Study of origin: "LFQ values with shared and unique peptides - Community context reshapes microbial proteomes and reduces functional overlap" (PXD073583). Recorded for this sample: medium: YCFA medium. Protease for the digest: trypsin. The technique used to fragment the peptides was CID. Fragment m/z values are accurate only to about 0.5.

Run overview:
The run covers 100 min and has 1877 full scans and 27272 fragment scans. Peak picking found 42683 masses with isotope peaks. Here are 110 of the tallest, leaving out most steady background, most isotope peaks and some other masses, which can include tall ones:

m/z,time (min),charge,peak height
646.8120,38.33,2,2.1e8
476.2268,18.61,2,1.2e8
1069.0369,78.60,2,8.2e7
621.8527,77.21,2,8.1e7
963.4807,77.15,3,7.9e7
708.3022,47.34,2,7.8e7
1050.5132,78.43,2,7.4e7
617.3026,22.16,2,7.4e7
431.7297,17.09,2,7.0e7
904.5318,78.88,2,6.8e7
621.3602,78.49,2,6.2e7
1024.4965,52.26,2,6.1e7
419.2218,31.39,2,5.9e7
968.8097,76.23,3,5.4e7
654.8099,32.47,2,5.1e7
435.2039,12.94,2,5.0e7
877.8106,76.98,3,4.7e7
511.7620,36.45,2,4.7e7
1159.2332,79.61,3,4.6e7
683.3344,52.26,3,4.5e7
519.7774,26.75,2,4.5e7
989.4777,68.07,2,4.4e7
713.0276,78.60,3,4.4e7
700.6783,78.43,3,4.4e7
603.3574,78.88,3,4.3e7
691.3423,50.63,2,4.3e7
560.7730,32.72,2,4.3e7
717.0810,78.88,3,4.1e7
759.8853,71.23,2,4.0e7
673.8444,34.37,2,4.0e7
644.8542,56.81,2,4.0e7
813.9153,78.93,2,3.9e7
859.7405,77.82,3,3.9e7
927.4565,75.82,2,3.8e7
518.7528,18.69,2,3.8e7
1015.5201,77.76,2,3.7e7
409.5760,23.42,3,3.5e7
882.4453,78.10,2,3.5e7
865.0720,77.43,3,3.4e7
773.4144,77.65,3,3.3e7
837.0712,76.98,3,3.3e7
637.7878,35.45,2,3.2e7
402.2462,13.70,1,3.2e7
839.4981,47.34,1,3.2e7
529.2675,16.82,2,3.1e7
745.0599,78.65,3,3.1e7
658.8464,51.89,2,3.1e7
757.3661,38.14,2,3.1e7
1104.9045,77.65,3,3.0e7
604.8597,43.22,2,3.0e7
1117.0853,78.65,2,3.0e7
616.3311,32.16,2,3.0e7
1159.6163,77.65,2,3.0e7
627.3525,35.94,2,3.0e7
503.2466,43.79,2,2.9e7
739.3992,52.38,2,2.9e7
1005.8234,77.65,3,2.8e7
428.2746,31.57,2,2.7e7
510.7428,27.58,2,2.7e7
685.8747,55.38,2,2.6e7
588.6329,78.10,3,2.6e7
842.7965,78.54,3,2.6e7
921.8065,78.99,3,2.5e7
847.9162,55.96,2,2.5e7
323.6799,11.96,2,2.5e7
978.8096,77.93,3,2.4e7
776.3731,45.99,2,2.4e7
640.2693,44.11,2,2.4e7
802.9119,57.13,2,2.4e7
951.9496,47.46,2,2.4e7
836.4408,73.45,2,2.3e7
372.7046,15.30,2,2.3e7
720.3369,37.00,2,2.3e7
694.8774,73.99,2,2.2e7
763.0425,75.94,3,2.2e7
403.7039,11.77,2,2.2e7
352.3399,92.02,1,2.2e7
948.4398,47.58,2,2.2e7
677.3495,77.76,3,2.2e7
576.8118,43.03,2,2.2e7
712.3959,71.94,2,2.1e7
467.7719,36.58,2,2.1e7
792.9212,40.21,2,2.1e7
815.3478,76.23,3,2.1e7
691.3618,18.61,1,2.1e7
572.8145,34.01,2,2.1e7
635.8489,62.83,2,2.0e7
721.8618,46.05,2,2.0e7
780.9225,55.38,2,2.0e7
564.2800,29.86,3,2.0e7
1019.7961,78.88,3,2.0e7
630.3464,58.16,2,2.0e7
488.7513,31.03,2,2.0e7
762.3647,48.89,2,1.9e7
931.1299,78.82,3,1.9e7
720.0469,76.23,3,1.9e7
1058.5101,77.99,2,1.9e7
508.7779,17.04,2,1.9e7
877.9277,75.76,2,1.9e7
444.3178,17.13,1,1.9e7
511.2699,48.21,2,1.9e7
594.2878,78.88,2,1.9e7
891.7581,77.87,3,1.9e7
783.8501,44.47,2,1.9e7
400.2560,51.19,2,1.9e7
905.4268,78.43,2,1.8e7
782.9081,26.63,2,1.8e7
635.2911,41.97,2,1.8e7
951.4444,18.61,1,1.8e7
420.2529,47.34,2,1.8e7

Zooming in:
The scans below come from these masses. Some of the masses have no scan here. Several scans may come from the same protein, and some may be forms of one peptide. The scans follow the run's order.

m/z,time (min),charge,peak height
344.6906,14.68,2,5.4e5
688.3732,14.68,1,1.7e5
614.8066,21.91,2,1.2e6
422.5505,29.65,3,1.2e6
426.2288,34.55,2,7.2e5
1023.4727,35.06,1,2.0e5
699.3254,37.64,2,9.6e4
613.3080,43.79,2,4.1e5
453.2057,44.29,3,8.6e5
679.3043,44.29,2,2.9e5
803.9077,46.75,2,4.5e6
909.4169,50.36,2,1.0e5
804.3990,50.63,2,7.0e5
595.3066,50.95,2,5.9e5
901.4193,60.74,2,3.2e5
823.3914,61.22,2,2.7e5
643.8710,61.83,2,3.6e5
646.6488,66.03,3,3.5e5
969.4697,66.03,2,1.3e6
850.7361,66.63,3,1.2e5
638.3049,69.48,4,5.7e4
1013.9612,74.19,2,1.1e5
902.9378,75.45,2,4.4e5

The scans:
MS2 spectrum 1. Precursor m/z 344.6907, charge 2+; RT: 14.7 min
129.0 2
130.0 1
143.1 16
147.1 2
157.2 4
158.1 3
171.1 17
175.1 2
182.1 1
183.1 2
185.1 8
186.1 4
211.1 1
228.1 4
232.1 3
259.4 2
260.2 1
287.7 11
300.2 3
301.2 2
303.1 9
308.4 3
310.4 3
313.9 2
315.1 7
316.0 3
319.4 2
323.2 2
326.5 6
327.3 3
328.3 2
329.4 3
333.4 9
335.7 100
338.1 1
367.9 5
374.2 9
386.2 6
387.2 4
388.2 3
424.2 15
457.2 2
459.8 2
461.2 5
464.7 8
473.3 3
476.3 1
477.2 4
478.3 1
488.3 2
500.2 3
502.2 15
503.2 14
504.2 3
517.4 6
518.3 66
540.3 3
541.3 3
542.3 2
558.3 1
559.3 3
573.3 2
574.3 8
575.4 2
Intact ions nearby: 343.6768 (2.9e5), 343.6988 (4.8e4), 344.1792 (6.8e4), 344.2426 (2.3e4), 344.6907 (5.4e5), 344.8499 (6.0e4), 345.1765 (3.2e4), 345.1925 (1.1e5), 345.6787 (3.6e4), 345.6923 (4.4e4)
Peaks accounted for:
y(1) +R: 175.1
y(2) +G: 232.1
y(3) +A: 303.1
y(4) +A: 374.2
y(5) +S: 461.2
y(6) +G: 518.3
b(2) +GL: 171.1
b(3) +G: 228.1
b(4) +S: 315.1
b(5) +A: 386.2
b(6) +A: 457.2
a(2): 143.1
p-H2O++: 335.7
Proposed peptide: GLGSAAGR
Conf.: high, 95%
Also possible: none

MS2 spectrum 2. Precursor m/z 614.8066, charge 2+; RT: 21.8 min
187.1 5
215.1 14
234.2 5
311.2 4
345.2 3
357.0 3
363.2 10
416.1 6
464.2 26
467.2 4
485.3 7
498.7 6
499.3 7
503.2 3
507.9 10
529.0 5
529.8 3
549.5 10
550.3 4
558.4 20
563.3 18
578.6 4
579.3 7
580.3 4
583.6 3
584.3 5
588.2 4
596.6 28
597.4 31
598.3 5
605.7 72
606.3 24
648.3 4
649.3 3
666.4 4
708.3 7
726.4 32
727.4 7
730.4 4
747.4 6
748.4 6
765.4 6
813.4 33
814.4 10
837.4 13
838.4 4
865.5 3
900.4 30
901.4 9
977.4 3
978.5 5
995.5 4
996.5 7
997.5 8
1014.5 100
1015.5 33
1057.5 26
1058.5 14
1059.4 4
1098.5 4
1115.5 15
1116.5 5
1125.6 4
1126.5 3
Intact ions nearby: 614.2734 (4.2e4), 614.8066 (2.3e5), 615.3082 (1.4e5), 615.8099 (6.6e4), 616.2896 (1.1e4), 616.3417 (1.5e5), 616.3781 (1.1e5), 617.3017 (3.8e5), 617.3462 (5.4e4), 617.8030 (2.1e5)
Peaks accounted for:
y(2) +SK: 234.2
y(3) +E: 363.2
y(4) +T: 464.2
y(5) +V: 563.3
y(6) +Y: 726.4
y(7) +S: 813.4
y(8) +S: 900.4
y(9) +N: 1014.5
y(9)++: 507.9
y(10) +T: 1115.5
y(10)++: 558.4
b(2) +IT: 215.1
b(4) +NS: 416.1
b(5) +S: 503.2
b(6) +Y: 666.4
b(7) +V: 765.4
b(9) +TE: 995.5
y(3)-H2O: 345.2
y(6)-H2O: 708.3
y(9)-H2O: 996.5
y(9)-NH3: 997.5
y(10)-NH3: 1098.5
y(10)-H2O++: 549.5
b(3)-H2O: 311.2
b(5)-H2O: 485.3
b(6)-H2O: 648.3
b(7)-H2O: 747.4
b(7)-NH3: 748.4
b(9)-H2O: 977.4
b(9)-NH3: 978.5
a(2): 187.1
p-H2O++: 605.7
y(6) isotope: 727.4
y(7) isotope: 814.4
y(8) isotope: 901.4
y(9) isotope: 1015.5
y(10) isotope: 1116.5
Proposed peptide: ITNSSYVTESK
Conf.: very high, 99%
Also possible: none

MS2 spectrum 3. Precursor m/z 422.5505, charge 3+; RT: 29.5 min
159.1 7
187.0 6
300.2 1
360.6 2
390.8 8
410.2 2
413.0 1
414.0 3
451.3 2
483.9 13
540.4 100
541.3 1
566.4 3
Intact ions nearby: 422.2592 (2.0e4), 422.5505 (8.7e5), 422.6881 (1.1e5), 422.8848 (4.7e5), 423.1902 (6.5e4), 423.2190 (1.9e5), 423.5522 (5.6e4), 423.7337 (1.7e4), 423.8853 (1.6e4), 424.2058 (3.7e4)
Peaks accounted for: none
Proposed peptide: unidentified

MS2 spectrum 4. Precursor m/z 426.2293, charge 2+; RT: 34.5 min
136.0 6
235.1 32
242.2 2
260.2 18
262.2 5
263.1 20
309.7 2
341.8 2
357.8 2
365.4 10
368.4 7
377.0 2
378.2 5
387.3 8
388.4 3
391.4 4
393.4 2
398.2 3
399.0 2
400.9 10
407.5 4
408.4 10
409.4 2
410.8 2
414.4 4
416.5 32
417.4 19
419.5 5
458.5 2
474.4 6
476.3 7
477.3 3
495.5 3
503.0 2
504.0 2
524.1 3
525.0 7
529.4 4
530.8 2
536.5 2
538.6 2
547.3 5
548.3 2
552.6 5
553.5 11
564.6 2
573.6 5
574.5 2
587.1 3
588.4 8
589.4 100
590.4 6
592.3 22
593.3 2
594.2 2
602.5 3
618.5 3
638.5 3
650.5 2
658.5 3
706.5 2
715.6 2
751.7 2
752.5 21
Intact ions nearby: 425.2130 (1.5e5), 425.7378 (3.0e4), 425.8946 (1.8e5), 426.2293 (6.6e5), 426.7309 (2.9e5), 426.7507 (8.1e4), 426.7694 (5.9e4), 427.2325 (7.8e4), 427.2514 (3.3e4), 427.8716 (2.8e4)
Peaks accounted for:
y(2) +IK: 260.2
y(4) +VD: 474.4
y(5) +D: 589.4
y(6) +Y: 752.5
b(2) +VY: 263.1
b(3) +D: 378.2
b(4) +V: 477.3
b(5) +D: 592.3
a(2): 235.1
y(5) isotope: 590.4
b(5) isotope: 593.3
Proposed peptide: VYDVDIK
Conf.: moderate, 75%
Also possible: none

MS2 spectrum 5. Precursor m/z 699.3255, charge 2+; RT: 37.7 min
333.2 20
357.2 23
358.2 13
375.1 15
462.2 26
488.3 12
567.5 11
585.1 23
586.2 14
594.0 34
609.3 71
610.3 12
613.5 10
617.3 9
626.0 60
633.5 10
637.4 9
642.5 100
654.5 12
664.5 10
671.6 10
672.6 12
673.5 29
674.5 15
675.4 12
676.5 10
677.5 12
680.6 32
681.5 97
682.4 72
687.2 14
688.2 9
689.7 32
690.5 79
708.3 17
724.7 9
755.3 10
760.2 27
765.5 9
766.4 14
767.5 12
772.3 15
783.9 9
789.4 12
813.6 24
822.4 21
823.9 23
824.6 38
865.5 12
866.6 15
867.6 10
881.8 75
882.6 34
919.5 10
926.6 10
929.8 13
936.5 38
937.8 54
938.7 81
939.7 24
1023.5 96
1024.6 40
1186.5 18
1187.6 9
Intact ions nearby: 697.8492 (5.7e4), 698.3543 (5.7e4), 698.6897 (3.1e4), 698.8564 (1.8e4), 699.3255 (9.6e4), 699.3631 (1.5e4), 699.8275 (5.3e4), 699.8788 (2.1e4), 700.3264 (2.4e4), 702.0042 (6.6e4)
Peaks accounted for:
y(3) +GTR: 333.2
y(5) +FE: 609.3
y(6) +V: 708.3
y(7) +N: 822.4
y(8) +N: 936.5
y(9) +S: 1023.5
y(10) +Y: 1186.5
y(10)++: 594.0
y(11)++ +P: 642.5
b(3) +NPY: 375.1
b(7): 789.4
b(3)-H2O: 357.2
b(7)-NH3: 772.3
b(4) or y(4): 462.2
b(8)-NH3 or y(8)-NH3: 919.5
p-H2O++: 690.5
y(5) isotope: 610.3
y(9) isotope: 1024.6
y(10) isotope: 1187.6
Proposed peptide: NPYSNNVFEGTR
Conf.: very high, 99%
Also possible: none

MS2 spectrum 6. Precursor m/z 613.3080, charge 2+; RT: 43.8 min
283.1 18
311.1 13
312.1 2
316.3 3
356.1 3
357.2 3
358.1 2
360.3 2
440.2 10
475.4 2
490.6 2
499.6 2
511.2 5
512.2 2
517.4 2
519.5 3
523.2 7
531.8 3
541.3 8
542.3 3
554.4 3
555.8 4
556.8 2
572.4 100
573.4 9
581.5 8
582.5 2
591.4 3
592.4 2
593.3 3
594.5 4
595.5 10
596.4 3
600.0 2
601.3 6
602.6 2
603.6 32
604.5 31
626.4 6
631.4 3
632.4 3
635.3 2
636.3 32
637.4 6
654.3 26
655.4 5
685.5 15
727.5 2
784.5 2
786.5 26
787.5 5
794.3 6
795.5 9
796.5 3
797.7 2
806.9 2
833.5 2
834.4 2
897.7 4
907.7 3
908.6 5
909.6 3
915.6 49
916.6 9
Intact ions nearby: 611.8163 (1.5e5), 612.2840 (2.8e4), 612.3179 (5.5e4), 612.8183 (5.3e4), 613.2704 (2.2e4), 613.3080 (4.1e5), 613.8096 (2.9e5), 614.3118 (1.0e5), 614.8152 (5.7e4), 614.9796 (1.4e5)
Peaks accounted for:
y(6): 572.4
y(7) +I: 685.5
y(8) +T: 786.5
y(9) +E: 915.6
b(2) +YF: 311.1
b(3) +E: 440.2
b(4) +T: 541.3
b(5) +I: 654.3
y(6)-H2O: 554.4
b(4)-H2O: 523.2
b(5)-H2O: 636.3
a(2): 283.1
a(5): 626.4
b(4) isotope: 542.3
y(6) isotope: 573.4
b(5)-H2O isotope: 637.4
b(5) isotope: 655.4
y(8) isotope: 787.5
y(9) isotope: 916.6
Proposed peptide: YFETIPGAAEK
Conf.: very high, 99%
Also possible: none

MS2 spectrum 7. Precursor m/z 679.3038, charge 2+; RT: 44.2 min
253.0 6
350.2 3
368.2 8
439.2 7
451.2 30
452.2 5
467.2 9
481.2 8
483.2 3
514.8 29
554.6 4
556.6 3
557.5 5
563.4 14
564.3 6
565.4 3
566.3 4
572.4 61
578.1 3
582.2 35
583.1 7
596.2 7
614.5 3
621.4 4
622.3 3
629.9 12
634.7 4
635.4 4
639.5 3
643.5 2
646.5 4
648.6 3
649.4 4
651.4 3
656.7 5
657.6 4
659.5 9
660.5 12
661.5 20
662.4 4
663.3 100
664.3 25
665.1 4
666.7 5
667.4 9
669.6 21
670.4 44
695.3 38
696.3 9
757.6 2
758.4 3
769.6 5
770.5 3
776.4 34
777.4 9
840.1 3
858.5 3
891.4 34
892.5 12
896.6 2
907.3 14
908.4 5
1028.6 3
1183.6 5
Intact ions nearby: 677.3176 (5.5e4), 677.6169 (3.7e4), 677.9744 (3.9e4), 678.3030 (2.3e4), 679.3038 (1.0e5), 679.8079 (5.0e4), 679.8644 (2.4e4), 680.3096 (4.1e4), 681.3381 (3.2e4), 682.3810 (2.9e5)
Peaks accounted for:
y(3) +FER: 451.2
y(4) +D: 566.3
y(5) +P: 663.3
y(6) +I: 776.4
y(7) +D: 891.4
y(8)++ +H: 514.8
y(9)++ +D: 572.4
y(10)++ +D: 629.9
b(4): 467.2
b(5) +D: 582.2
b(6) +I: 695.3
b(8) +PD: 907.3
b(10) +FE: 1183.6
y(6)-H2O: 758.4
y(9)-H2O++: 563.4
a(4): 439.2
p-H2O++: 670.4
y(3) isotope: 452.2
b(5) isotope: 583.1
y(5) isotope: 664.3
b(6) isotope: 696.3
y(6) isotope: 777.4
y(7) isotope: 892.5
b(8) isotope: 908.4
Proposed peptide: VDDHDIPDFER
Conf.: very high, 99%
Also possible: none

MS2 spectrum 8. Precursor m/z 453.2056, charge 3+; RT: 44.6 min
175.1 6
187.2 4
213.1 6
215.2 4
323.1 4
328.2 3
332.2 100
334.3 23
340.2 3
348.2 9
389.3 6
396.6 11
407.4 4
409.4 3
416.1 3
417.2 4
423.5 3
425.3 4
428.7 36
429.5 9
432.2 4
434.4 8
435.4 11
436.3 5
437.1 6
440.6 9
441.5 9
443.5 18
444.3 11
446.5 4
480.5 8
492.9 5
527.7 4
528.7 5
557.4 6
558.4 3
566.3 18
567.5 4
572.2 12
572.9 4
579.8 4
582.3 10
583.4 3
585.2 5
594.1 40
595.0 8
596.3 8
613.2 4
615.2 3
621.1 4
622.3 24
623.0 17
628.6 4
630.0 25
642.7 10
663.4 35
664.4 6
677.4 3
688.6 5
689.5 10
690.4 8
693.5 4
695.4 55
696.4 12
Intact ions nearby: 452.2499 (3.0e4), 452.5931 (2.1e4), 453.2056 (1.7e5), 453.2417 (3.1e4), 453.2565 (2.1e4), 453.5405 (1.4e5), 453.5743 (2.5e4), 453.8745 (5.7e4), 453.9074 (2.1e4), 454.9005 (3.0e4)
Same neutral mass as scan 7, at another charge and at about the same time. Recurring here: that scan's b(5), b(6), y(4), y(5), y(9)++ and y(10)++.
Peaks accounted for:
y(1) +R: 175.1
y(4) +DFE: 566.3
y(5) +P: 663.4
y(5)++: 332.2
y(9)++: 572.2
y(10)++ +D: 630.0
b(2) +VD: 215.2
b(5) +DHD: 582.3
b(6) +I: 695.4
b(6)++: 348.2
b(7)++ +P: 396.6
a(2): 187.2
y(4) isotope: 567.5
b(5) isotope: 583.4
y(5) isotope: 664.4
b(6) isotope: 696.4
Proposed peptide: VDDHDIPDFER
Conf.: very high, 99%
Also possible: none

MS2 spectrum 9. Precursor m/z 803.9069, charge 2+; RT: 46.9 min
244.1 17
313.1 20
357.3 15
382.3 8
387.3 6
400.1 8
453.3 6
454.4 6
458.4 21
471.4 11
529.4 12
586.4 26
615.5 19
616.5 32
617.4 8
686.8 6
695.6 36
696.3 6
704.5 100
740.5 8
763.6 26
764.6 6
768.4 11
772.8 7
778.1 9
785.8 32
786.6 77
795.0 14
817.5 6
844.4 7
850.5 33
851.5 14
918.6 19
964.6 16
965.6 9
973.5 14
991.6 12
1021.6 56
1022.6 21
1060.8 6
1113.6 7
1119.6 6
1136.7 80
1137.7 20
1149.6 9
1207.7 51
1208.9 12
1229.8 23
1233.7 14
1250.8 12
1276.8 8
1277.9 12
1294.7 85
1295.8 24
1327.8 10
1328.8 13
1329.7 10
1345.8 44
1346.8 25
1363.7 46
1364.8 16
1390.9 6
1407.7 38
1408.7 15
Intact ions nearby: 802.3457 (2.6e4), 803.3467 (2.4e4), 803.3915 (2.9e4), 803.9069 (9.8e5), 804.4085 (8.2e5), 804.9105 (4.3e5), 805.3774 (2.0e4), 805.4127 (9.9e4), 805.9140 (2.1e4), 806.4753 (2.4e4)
Peaks accounted for:
y(2) +PK: 244.1
y(3) +L: 357.3
y(4) +T: 458.4
y(5) +A: 529.4
y(6) +S: 616.5
y(7) +F: 763.6
y(8) +S: 850.5
y(9) +N: 964.6
y(10) +G: 1021.6
y(11) +D: 1136.7
y(12) +A: 1207.7
y(13) +S: 1294.7
y(14) +L: 1407.7
y(14)++: 704.5
y(15)++ +Q: 768.4
b(3) +AQL: 313.1
b(5) +SA: 471.4
b(6) +D: 586.4
b(9) +GNS: 844.4
b(10) +F: 991.6
b(12) +SA: 1149.6
b(13) +T: 1250.8
b(14) +L: 1363.7
y(11)-NH3: 1119.6
y(13)-H2O: 1276.8
y(14)-NH3: 1390.9
y(14)-H2O++: 695.6
b(4)-H2O: 382.3
b(5)-H2O: 453.3
b(8)-NH3: 740.5
b(10)-H2O: 973.5
a(7): 615.5
p-H2O++: 795.0
y(6) isotope: 617.4
y(7) isotope: 764.6
y(8) isotope: 851.5
y(9) isotope: 965.6
y(10) isotope: 1022.6
y(11) isotope: 1137.7
y(13) isotope: 1295.8
b(14) isotope: 1364.8
y(14) isotope: 1408.7
Proposed peptide: AQLSADGNSFSATLPK
Conf.: very high, 99%
Also possible: none

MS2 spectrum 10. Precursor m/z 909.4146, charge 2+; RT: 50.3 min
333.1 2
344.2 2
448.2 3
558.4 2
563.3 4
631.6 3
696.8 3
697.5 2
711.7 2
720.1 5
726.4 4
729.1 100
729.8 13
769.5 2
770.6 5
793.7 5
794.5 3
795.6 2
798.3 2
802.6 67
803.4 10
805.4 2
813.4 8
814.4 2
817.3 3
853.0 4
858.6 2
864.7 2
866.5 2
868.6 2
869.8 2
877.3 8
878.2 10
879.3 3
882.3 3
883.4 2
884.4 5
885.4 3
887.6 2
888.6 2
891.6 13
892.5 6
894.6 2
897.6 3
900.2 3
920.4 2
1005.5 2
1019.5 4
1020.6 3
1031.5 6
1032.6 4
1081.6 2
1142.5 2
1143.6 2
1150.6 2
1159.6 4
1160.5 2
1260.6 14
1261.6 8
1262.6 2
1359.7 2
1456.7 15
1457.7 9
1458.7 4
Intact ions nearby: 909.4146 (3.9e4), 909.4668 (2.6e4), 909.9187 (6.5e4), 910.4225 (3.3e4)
Peaks accounted for:
y(4): 448.2
y(5) +D: 563.3
y(6) +Y: 726.4
y(7) +S: 813.4
y(8) +A: 884.4
y(9) +M[Oxidation]: 1031.5
y(10) +Q: 1159.6
y(11) +T: 1260.6
y(13) +PV: 1456.7
y(13)++: 729.1
y(14)++ +F: 802.6
y(15)++ +T: 853.0
b(5): 558.4
b(9): 1005.5
y(8)-H2O: 866.5
y(10)-NH3: 1142.5
b(3)-H2O: 344.2
b(7)-H2O: 769.5
b(7)-NH3: 770.6
a(6): 631.6
y(7) isotope: 814.4
y(8) isotope: 885.4
y(9) isotope: 1032.6
y(10)-NH3 isotope: 1143.6
y(10) isotope: 1160.5
y(11) isotope: 1261.6
y(13) isotope: 1457.7
Proposed peptide: ITFPVTQM[Oxidation]ASYDDEGK
Conf.: very high, 99%
Also possible: none

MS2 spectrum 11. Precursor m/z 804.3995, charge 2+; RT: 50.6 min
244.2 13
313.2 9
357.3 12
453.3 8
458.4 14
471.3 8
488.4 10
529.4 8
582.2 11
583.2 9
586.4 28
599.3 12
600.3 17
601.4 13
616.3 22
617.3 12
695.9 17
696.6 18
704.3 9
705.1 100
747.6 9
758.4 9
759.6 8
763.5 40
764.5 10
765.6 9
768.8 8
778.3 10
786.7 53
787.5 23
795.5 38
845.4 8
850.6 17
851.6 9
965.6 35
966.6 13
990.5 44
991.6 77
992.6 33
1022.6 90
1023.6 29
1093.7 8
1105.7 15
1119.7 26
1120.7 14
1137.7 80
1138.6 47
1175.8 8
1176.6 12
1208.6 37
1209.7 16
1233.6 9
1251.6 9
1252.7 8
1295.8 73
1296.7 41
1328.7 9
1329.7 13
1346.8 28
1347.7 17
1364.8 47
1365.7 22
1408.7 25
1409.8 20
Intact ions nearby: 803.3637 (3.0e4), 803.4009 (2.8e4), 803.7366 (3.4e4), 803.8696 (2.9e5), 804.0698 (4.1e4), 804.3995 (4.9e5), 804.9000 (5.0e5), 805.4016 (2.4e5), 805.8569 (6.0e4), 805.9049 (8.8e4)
Relative to scan 9, the neutral mass is about 0.99 Da heavier. The peaks in common include scan 9's y(2), y(3), y(4), y(5), y(6), y(7), y(8) and y(15)++.
Peaks accounted for:
y(2) +PK: 244.2
y(3) +L: 357.3
y(4) +T: 458.4
y(5) +A: 529.4
y(6) +S: 616.3
y(7) +F: 763.5
y(8) +S: 850.6
y(9) +N[Deamidated]: 965.6
y(10) +G: 1022.6
y(11) +D: 1137.7
y(12) +A: 1208.6
y(13) +S: 1295.8
y(14) +L: 1408.7
y(14)++: 705.1
y(15)++ +Q: 768.8
b(3) +AQL: 313.2
b(5) +SA: 471.3
b(6) +D: 586.4
b(8) +GN[Deamidated]: 758.4
b(9) +S: 845.4
b(13): 1251.6
b(14) +L: 1364.8
y(11)-H2O: 1119.7
b(5)-H2O: 453.3
b(13)-H2O: 1233.6
b(14)-H2O: 1346.8
p-H2O++: 795.5
y(7) isotope: 764.5
y(8) isotope: 851.6
y(9) isotope: 966.6
y(10) isotope: 1023.6
y(11)-H2O isotope: 1120.7
y(11) isotope: 1138.6
y(12) isotope: 1209.7
b(13) isotope: 1252.7
y(13) isotope: 1296.7
b(14)-H2O isotope: 1347.7
b(14) isotope: 1365.7
y(14) isotope: 1409.8
Proposed peptide: AQLSADGN[Deamidated]SFSATLPK
Conf.: very high, 99%
Also possible: none

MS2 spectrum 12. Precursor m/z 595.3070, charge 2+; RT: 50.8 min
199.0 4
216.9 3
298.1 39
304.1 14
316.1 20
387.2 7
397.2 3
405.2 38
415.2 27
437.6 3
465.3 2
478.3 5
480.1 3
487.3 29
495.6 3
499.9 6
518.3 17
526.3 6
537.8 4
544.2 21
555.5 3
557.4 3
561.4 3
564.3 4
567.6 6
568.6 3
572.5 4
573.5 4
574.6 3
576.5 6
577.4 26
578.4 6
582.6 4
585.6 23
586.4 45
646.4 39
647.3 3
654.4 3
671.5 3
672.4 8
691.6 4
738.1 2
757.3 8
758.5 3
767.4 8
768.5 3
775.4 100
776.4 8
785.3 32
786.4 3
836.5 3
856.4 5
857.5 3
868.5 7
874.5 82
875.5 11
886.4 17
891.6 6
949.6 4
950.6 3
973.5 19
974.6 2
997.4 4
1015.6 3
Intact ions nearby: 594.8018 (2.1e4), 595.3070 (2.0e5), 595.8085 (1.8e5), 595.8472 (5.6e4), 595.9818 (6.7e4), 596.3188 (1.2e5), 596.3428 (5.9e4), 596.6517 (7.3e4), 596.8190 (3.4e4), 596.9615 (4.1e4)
Peaks accounted for:
y(2) +ER: 304.1
y(3) +T: 405.2
y(4) +L: 518.3
y(5) +Q: 646.4
y(6) +E: 775.4
y(7) +V: 874.5
y(8) +V: 973.5
y(8)++: 487.3
y(9)++ +T: 537.8
b(3) +DTV: 316.1
b(4) +V: 415.2
b(5) +E: 544.2
b(6) +Q: 672.4
b(7) +L: 785.3
b(8) +T: 886.4
b(9) +E: 1015.6
y(7)-H2O: 856.4
b(2)-H2O: 199.0
b(3)-H2O: 298.1
b(4)-H2O: 397.2
b(5)-H2O: 526.3
b(6)-H2O: 654.4
b(7)-H2O: 767.4
b(8)-H2O: 868.5
b(9)-H2O: 997.4
p-H2O++: 586.4
y(5) isotope: 647.3
y(6) isotope: 776.4
b(7) isotope: 786.4
y(7) isotope: 875.5
y(8) isotope: 974.6
Proposed peptide: DTVVEQLTER
Conf.: very high, 99%
Also possible: none

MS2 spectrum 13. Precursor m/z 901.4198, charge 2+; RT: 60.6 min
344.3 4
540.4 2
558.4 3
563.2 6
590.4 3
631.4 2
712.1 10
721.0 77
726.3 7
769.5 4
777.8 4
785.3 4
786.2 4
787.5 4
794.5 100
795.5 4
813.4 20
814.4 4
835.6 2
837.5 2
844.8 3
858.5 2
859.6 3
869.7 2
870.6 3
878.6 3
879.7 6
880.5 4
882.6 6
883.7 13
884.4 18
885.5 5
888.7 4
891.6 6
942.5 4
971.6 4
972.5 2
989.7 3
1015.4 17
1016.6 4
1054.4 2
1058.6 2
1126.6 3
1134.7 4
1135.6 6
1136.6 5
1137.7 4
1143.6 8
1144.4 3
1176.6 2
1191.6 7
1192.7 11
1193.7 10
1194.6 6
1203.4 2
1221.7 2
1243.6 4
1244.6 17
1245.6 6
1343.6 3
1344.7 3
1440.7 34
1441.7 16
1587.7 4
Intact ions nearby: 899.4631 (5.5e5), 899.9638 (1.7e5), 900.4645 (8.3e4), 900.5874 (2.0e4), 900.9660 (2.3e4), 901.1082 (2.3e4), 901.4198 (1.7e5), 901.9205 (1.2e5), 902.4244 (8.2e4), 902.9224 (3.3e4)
Against scan 10, this peptide measures about 15.99 Da lighter. Recurring here: that scan's b(5), y(5), y(6), y(7) and y(8). Shifted by that mass, divided by the ion's charge: that scan's y(9) to 1015.4, y(10) to 1143.6, y(11) to 1244.6, y(13) to 1440.7, y(13)++ to 721.0.
Peaks accounted for:
y(5): 563.2
y(6) +Y: 726.3
y(7) +S: 813.4
y(8) +A: 884.4
y(9) +M: 1015.4
y(10) +Q: 1143.6
y(11) +T: 1244.6
y(12) +V: 1343.6
y(13) +P: 1440.7
y(13)++: 721.0
y(14) +F: 1587.7
y(14)++: 794.5
b(5): 558.4
b(7) +TQ: 787.5
y(13)-H2O++: 712.1
b(3)-H2O: 344.3
b(5)-H2O: 540.4
b(7)-H2O: 769.5
b(9)-H2O: 971.6
b(10)-H2O: 1058.6
b(11)-H2O: 1221.7
a(6): 631.4
y(7) isotope: 814.4
y(8) isotope: 885.5
y(9) isotope: 1016.6
y(10) isotope: 1144.4
y(11) isotope: 1245.6
y(12) isotope: 1344.7
y(13) isotope: 1441.7
Proposed peptide: ITFPVTQMASYDDEGK
Conf.: very high, 99%
Also possible: none

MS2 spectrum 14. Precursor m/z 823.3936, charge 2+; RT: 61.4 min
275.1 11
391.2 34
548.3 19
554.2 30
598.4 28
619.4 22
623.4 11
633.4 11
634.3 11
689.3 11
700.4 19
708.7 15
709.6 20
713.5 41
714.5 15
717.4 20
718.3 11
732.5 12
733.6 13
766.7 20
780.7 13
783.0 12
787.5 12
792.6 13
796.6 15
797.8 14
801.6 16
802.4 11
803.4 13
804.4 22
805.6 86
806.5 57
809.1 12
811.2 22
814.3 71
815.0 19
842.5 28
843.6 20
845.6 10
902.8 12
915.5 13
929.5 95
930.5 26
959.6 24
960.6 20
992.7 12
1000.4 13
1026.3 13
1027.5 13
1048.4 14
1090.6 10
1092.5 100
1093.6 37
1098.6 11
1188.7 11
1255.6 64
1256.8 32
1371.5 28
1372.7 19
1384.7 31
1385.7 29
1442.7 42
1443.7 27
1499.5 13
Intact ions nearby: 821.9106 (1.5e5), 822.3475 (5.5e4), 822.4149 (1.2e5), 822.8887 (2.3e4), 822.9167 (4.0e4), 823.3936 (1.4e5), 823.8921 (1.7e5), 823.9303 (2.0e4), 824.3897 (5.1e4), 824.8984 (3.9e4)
Peaks accounted for:
y(3) +AGK: 275.1
y(6) +PLL: 598.4
y(7) +D: 713.5
y(8) +E: 842.5
y(9) +S: 929.5
y(10) +Y: 1092.5
y(11) +Y: 1255.6
y(12) +E: 1384.7
y(13)++ +F: 766.7
b(3) +NFE: 391.2
b(4) +Y: 554.2
b(5) +Y: 717.4
b(6) +S: 804.4
b(8) +ED: 1048.4
b(11) +PLL: 1371.5
b(12) +A: 1442.7
b(5)-NH3: 700.4
a(5): 689.3
p-H2O++: 814.3
y(7) isotope: 714.5
b(5) isotope: 718.3
y(9) isotope: 930.5
y(10) isotope: 1093.6
y(11) isotope: 1256.8
b(11) isotope: 1372.7
y(12) isotope: 1385.7
b(12) isotope: 1443.7
Proposed peptide: NFEYYSEDPLLAGK
Conf.: very high, 99%
Also possible: none

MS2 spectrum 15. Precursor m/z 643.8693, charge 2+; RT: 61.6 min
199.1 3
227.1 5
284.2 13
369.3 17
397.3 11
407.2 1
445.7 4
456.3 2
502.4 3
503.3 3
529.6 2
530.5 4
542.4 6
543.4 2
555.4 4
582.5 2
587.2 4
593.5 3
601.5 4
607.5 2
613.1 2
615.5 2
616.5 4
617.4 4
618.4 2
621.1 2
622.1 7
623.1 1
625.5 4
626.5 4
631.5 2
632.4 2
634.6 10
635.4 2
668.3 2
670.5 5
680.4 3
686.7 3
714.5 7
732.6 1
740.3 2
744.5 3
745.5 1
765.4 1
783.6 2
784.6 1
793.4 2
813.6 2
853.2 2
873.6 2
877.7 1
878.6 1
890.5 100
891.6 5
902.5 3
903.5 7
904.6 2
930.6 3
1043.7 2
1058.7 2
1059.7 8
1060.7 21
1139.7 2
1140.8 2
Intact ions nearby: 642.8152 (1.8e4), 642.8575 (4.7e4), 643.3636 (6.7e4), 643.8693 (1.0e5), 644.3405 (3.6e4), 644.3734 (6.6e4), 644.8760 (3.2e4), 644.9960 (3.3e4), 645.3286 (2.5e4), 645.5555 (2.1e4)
Peaks accounted for:
y(3) +YPK: 407.2
y(6) +SGE: 680.4
y(8) +PI: 890.5
y(8)++: 445.7
y(9)++ +L: 502.4
y(10) +G: 1060.7
b(3) +ILG: 284.2
b(4) +L: 397.3
a(2): 199.1
a(4): 369.3
p-H2O++: 634.6
y(8) isotope: 891.6
Proposed peptide: ILGLPISGEYPK
Conf.: very high, 99%
Also possible: none

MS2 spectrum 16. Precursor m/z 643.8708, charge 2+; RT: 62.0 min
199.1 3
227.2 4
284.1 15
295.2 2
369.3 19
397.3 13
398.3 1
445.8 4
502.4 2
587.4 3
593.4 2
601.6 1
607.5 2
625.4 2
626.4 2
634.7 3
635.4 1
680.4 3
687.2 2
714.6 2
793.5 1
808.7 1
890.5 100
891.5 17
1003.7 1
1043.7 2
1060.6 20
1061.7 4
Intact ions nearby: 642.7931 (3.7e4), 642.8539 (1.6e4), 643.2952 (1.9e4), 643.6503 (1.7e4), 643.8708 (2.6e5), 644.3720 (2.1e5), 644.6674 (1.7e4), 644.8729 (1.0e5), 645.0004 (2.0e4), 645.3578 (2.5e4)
The same precursor as scan 15 and at about the same time. The peaks in common include that scan's b(3), y(6), y(8), y(8)++ and y(10).
Peaks accounted for:
y(5): 593.4
y(6) +S: 680.4
y(8) +PI: 890.5
y(8)++: 445.8
y(10) +GL: 1060.6
y(11)++ +L: 587.4
b(3) +ILG: 284.1
b(6) +LPI: 607.5
a(2): 199.1
a(4): 369.3
b(4) or y(7)++: 397.3
y(8) isotope: 891.5
y(10) isotope: 1061.7
Proposed peptide: ILGLPISGEYPK
Conf.: very high, 99%
Also possible: none

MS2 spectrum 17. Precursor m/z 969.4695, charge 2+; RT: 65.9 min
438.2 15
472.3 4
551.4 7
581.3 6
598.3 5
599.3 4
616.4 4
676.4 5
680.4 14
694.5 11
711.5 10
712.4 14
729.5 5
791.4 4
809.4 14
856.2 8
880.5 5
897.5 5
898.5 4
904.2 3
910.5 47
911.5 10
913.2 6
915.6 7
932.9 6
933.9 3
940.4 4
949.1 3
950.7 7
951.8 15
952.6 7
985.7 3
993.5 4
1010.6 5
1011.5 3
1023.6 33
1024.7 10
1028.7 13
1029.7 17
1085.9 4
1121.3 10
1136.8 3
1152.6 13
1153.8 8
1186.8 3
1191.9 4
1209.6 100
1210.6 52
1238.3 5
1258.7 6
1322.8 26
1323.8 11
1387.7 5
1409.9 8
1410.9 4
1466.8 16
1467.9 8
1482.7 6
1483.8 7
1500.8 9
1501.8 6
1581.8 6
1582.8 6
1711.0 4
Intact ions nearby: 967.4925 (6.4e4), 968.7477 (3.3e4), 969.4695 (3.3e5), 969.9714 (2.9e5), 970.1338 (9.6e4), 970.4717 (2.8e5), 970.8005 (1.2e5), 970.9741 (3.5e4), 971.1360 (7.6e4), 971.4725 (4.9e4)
Peaks accounted for:
y(3) +YQK: 438.2
y(4) +I: 551.4
y(5) +E: 680.4
y(6) +E: 809.4
y(7) +T: 910.5
y(8) +I: 1023.6
y(9) +E: 1152.6
y(10) +G: 1209.6
y(11) +I: 1322.8
y(12) +S: 1409.9
y(13) +G: 1466.8
y(14) +D: 1581.8
y(15) +E: 1711.0
y(15)++: 856.2
y(16)++ +N: 913.2
b(4): 472.3
b(6) +GS: 616.4
b(7) +I: 729.5
b(9) +GE: 915.6
b(10) +I: 1028.7
b(12) +TE: 1258.7
b(13) +E: 1387.7
b(14) +I: 1500.8
b(6)-H2O: 598.3
b(7)-H2O: 711.5
b(7)-NH3: 712.4
b(9)-H2O: 897.5
b(10)-H2O: 1010.6
b(14)-H2O: 1482.7
b(14)-NH3: 1483.8
y(7) isotope: 911.5
y(8) isotope: 1024.7
y(9) isotope: 1153.8
y(10) isotope: 1210.6
y(11) isotope: 1323.8
y(12) isotope: 1410.9
y(13) isotope: 1467.9
b(14) isotope: 1501.8
y(14) isotope: 1582.8
Proposed peptide: LNEDGSIGEITEEIYQK
Conf.: very high, 99%
Also possible: none

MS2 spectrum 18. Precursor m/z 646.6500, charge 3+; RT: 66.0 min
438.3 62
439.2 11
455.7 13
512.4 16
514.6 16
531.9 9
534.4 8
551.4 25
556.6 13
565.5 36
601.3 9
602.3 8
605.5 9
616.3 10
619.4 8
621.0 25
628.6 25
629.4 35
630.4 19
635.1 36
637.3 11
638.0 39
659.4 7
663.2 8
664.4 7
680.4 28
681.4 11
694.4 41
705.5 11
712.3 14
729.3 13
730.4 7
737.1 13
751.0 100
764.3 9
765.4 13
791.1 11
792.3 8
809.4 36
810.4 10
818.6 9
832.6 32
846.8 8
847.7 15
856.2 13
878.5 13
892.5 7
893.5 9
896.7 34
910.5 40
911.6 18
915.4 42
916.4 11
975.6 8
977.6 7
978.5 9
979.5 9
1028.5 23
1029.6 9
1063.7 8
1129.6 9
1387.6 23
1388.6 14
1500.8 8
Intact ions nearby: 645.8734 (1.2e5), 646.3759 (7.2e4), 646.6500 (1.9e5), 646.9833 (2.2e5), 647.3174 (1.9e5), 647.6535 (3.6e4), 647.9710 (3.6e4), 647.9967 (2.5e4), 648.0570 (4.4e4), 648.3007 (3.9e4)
The same neutral mass as scan 17, at another charge and at about the same time. Shared peaks include scan 17's b(13), b(14), y(3), y(4), y(5), y(6), y(7) and y(15)++.
Peaks accounted for:
y(3) +YQK: 438.3
y(4) +I: 551.4
y(5) +E: 680.4
y(6) +E: 809.4
y(7) +T: 910.5
y(8)++ +I: 512.4
y(10)++ +GE: 605.5
y(12)++ +SI: 705.5
y(15)++ +EDG: 856.2
b(6): 616.3
b(7) +I: 729.3
b(9) +GE: 915.4
b(10) +I: 1028.5
b(11) +T: 1129.6
b(11)++: 565.5
b(13) +EE: 1387.6
b(13)++: 694.4
b(14) +I: 1500.8
b(14)++: 751.0
b(15)++ +Y: 832.6
b(16)++ +Q: 896.7
y(4)-NH3: 534.4
y(7)-H2O: 892.5
y(15)-H2O++: 846.8
b(7)-NH3: 712.3
b(12)-H2O++: 621.0
y(3) isotope: 439.2
y(5) isotope: 681.4
b(7) isotope: 730.4
y(6) isotope: 810.4
y(7) isotope: 911.6
b(9) isotope: 916.4
b(10) isotope: 1029.6
b(13) isotope: 1388.6
Proposed peptide: LNEDGSIGEITEEIYQK
Conf.: very high, 99%
Also possible: none

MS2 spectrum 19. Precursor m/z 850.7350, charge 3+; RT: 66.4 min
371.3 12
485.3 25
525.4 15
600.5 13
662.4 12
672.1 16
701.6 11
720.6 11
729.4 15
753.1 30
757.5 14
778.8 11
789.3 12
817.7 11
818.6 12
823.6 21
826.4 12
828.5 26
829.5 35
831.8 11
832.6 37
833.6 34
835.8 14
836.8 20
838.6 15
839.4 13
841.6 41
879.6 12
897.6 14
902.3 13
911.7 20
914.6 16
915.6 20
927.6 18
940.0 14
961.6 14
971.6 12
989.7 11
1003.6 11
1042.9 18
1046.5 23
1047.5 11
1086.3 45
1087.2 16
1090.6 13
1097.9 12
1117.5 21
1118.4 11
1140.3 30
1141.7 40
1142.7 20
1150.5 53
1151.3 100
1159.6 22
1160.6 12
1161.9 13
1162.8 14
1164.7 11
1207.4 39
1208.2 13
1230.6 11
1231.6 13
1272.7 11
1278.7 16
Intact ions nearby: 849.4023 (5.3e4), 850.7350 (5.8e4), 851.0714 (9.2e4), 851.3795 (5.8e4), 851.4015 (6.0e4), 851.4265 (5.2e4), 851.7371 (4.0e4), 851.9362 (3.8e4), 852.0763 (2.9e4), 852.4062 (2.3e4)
Peaks accounted for:
y(3) +VPR: 371.3
y(5) +YK: 662.4
y(8)++ +EEE: 525.4
y(9) +D: 1164.7
y(10) +N: 1278.7
y(12)++ +IL: 753.1
y(15)++ +DSD: 911.7
y(17)++ +YV: 1042.9
y(18)++ +S: 1086.3
y(19)++ +E: 1150.5
y(20)++ +L: 1207.4
b(6): 729.4
b(9) +DSD: 1046.5
b(10) +I: 1159.6
b(11) +L: 1272.7
b(18)++: 1090.6
b(19)++ +V: 1140.3
b(7)-H2O: 826.4
b(9) isotope: 1047.5
b(10) isotope: 1160.6
Proposed peptide: HLESYVDSDILNDEEEYKVPR
Conf.: very high, 99%
Also possible: none

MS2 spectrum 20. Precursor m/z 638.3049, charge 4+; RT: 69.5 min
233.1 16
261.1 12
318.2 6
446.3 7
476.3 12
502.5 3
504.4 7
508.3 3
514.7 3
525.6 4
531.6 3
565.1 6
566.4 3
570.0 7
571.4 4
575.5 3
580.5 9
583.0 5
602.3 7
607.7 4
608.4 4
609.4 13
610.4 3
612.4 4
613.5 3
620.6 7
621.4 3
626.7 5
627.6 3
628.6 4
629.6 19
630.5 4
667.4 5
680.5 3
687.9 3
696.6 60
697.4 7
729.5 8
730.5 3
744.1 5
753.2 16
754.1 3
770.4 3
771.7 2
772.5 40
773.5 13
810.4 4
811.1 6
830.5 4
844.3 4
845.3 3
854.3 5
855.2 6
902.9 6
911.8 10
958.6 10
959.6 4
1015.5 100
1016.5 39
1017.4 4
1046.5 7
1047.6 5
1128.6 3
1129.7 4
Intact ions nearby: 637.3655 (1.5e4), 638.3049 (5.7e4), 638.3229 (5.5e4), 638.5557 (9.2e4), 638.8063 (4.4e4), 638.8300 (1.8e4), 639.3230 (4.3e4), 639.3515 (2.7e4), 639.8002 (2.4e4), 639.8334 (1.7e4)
The same neutral mass as scan 19, at another charge, but 3 min later. The peaks in common include scan 19's b(6), b(9), y(12)++ and y(15)++.
Peaks accounted for:
y(11)++: 696.6
y(12)++ +I: 753.2
y(13)++ +D: 810.4
y(15)++ +DS: 911.8
b(6): 729.5
b(7) +D: 844.3
b(9) +SD: 1046.5
b(10)++ +I: 580.5
b(2)-H2O: 233.1
b(6) isotope: 730.5
b(7) isotope: 845.3
b(9) isotope: 1047.6
Proposed peptide: HLESYVDSDILNDEEEYKVPR
Conf.: high, 90%
Also possible: none

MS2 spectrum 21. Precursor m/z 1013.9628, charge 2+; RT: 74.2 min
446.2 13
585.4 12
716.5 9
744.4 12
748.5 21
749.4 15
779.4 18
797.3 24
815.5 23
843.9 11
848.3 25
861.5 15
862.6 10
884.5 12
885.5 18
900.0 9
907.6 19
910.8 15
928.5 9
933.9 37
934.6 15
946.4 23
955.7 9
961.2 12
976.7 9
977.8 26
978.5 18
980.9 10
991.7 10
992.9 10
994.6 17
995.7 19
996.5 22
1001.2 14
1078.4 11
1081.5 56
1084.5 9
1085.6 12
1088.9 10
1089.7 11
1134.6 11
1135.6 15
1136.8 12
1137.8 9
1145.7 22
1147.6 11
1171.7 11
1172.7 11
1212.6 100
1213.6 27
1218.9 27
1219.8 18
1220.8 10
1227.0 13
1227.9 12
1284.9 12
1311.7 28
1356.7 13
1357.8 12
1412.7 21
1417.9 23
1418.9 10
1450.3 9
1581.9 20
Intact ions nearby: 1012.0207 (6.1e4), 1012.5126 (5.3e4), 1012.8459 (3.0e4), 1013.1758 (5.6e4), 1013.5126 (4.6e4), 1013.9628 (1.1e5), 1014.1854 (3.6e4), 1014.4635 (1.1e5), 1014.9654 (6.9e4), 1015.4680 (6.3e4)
Peaks accounted for:
y(4): 446.2
y(7) +NAI: 744.4
y(8) +Y: 907.6
y(9) +S: 994.6
y(10) +S: 1081.5
y(11) +M: 1212.6
y(12) +V: 1311.7
y(13) +T: 1412.7
b(6): 716.5
b(7) +V: 815.5
b(8) +M: 946.4
y(11) isotope: 1213.6
Proposed peptide: ESDPWTVMSSYNAIN[Deamidated]GVR
Conf.: high, 95%
Also possible: none

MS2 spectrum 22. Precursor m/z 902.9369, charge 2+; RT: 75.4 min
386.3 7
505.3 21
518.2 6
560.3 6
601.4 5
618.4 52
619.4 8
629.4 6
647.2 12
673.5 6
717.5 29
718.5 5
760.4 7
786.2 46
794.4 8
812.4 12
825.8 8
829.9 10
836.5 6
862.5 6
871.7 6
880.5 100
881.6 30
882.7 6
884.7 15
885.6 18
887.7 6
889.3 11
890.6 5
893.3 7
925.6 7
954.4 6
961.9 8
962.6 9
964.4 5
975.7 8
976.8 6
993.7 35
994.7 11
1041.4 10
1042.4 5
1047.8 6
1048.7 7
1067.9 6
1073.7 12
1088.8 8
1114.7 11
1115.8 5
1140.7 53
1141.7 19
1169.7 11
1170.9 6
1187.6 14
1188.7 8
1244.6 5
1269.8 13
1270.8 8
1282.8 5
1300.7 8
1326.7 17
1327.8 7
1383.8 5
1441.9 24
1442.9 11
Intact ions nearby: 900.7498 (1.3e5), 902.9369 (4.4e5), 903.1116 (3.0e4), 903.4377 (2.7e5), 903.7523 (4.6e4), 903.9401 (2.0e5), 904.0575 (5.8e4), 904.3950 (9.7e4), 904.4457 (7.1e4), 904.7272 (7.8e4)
Peaks accounted for:
y(4): 505.3
y(5) +L: 618.4
y(6) +V: 717.5
y(7) +Y: 880.5
y(8) +I: 993.7
y(9) +F: 1140.7
y(10) +E: 1269.8
y(11) +G: 1326.7
y(12) +N[Deamidated]: 1441.9
y(13)++ +E: 786.2
b(7): 812.4
b(8) +I: 925.6
b(10) +YV: 1187.6
b(11) +L: 1300.7
y(3)-H2O: 386.3
y(5)-NH3: 601.4
y(7)-H2O: 862.5
y(8)-H2O: 975.7
b(5)-H2O: 518.2
b(6)-H2O: 647.2
b(7)-H2O: 794.4
b(10)-H2O: 1169.7
b(11)-H2O: 1282.8
b(12)-H2O: 1383.8
y(5) isotope: 619.4
y(6) isotope: 718.5
y(7) isotope: 881.6
y(8)-H2O isotope: 976.8
y(8) isotope: 994.7
y(9) isotope: 1141.7
b(10)-H2O isotope: 1170.9
b(10) isotope: 1188.7
y(10) isotope: 1270.8
y(11) isotope: 1327.8
y(12) isotope: 1442.9
Proposed peptide: FSEN[Deamidated]GEFIYVLTEQK
Conf.: very high, 98%
Also possible: none

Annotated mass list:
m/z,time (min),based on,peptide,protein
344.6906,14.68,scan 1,GLGSAAGR,6-phosphogluconolactonase (A0A1M5PNB8)
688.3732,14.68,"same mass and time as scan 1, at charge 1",GLGSAAGR,6-phosphogluconolactonase (A0A1M5PNB8)
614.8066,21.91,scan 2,ITNSSYVTESK,6-phosphogluconolactonase (A0A1M5PNB8)
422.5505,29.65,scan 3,unlabelled,-
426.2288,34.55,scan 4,VYDVDIK (uncertain),"6-phosphogluconolactonase (A0A1M5PNB8), if the peptide is right"
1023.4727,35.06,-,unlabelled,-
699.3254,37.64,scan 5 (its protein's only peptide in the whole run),NPYSNNVFEGTR,Uncharacterized protein (A0A1M5U4H0) (rests on one peptide)
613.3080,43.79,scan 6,YFETIPGAAEK,Beta-glucosidase (A0A1M6BW99)
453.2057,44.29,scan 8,VDDHDIPDFER,6-phosphogluconolactonase (A0A1M5PNB8)
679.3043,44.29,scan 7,VDDHDIPDFER,6-phosphogluconolactonase (A0A1M5PNB8)
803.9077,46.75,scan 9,AQLSADGNSFSATLPK,non-reducing end alpha-L-arabinofuranosidase (A0A1M5WEP8)
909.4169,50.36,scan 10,ITFPVTQM[Oxidation]ASYDDEGK,Beta-glucosidase (A0A1M6BW99)
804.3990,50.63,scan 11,AQLSADGN[Deamidated]SFSATLPK,non-reducing end alpha-L-arabinofuranosidase (A0A1M5WEP8)
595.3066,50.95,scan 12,DTVVEQLTER,Beta-glucosidase (A0A1M6BW99)
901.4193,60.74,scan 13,ITFPVTQMASYDDEGK,Beta-glucosidase (A0A1M6BW99)
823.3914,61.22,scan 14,NFEYYSEDPLLAGK,Beta-glucosidase (A0A1M6BW99)
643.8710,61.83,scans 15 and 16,ILGLPISGEYPK,6-phosphogluconolactonase (A0A1M5PNB8)
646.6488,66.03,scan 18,LNEDGSIGEITEEIYQK,6-phosphogluconolactonase (A0A1M5PNB8)
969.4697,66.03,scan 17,LNEDGSIGEITEEIYQK,6-phosphogluconolactonase (A0A1M5PNB8)
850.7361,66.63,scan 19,HLESYVDSDILNDEEEYKVPR,non-reducing end alpha-L-arabinofuranosidase (A0A1M5WEP8)
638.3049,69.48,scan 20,HLESYVDSDILNDEEEYKVPR,non-reducing end alpha-L-arabinofuranosidase (A0A1M5WEP8)
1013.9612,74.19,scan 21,ESDPWTVMSSYNAIN[Deamidated]GVR,Beta-glucosidase (A0A1M6BW99)
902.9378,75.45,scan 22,FSEN[Deamidated]GEFIYVLTEQK,6-phosphogluconolactonase (A0A1M5PNB8)

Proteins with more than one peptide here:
- Scans 1, 2, 7, 8, 15, 16, 17, 18 and 22: 6 peptides of 6-phosphogluconolactonase (SAMN02745229_00043, A0A1M5PNB8, Butyrivibrio fibrisolvens). These scans cover residues 73-83, 147-171, 230-244, 254-264 and 318-329 of its 384 residues. Scan 4 may belong here too.
- Scans 6, 10, 12, 13, 14 and 21: 5 peptides of Beta-glucosidase (SAMN02745229_03233, A0A1M6BW99, Butyrivibrio fibrisolvens). These scans cover residues 298-308, 421-436, 471-480, 666-679 and 735-752 of its 833 residues.
- Scans 9, 11, 19 and 20: 2 peptides of non-reducing end alpha-L-arabinofuranosidase (SAMN02745229_01022, A0A1M5WEP8, Butyrivibrio fibrisolvens). These scans cover residues 382-402 and 469-484 of its 495 residues.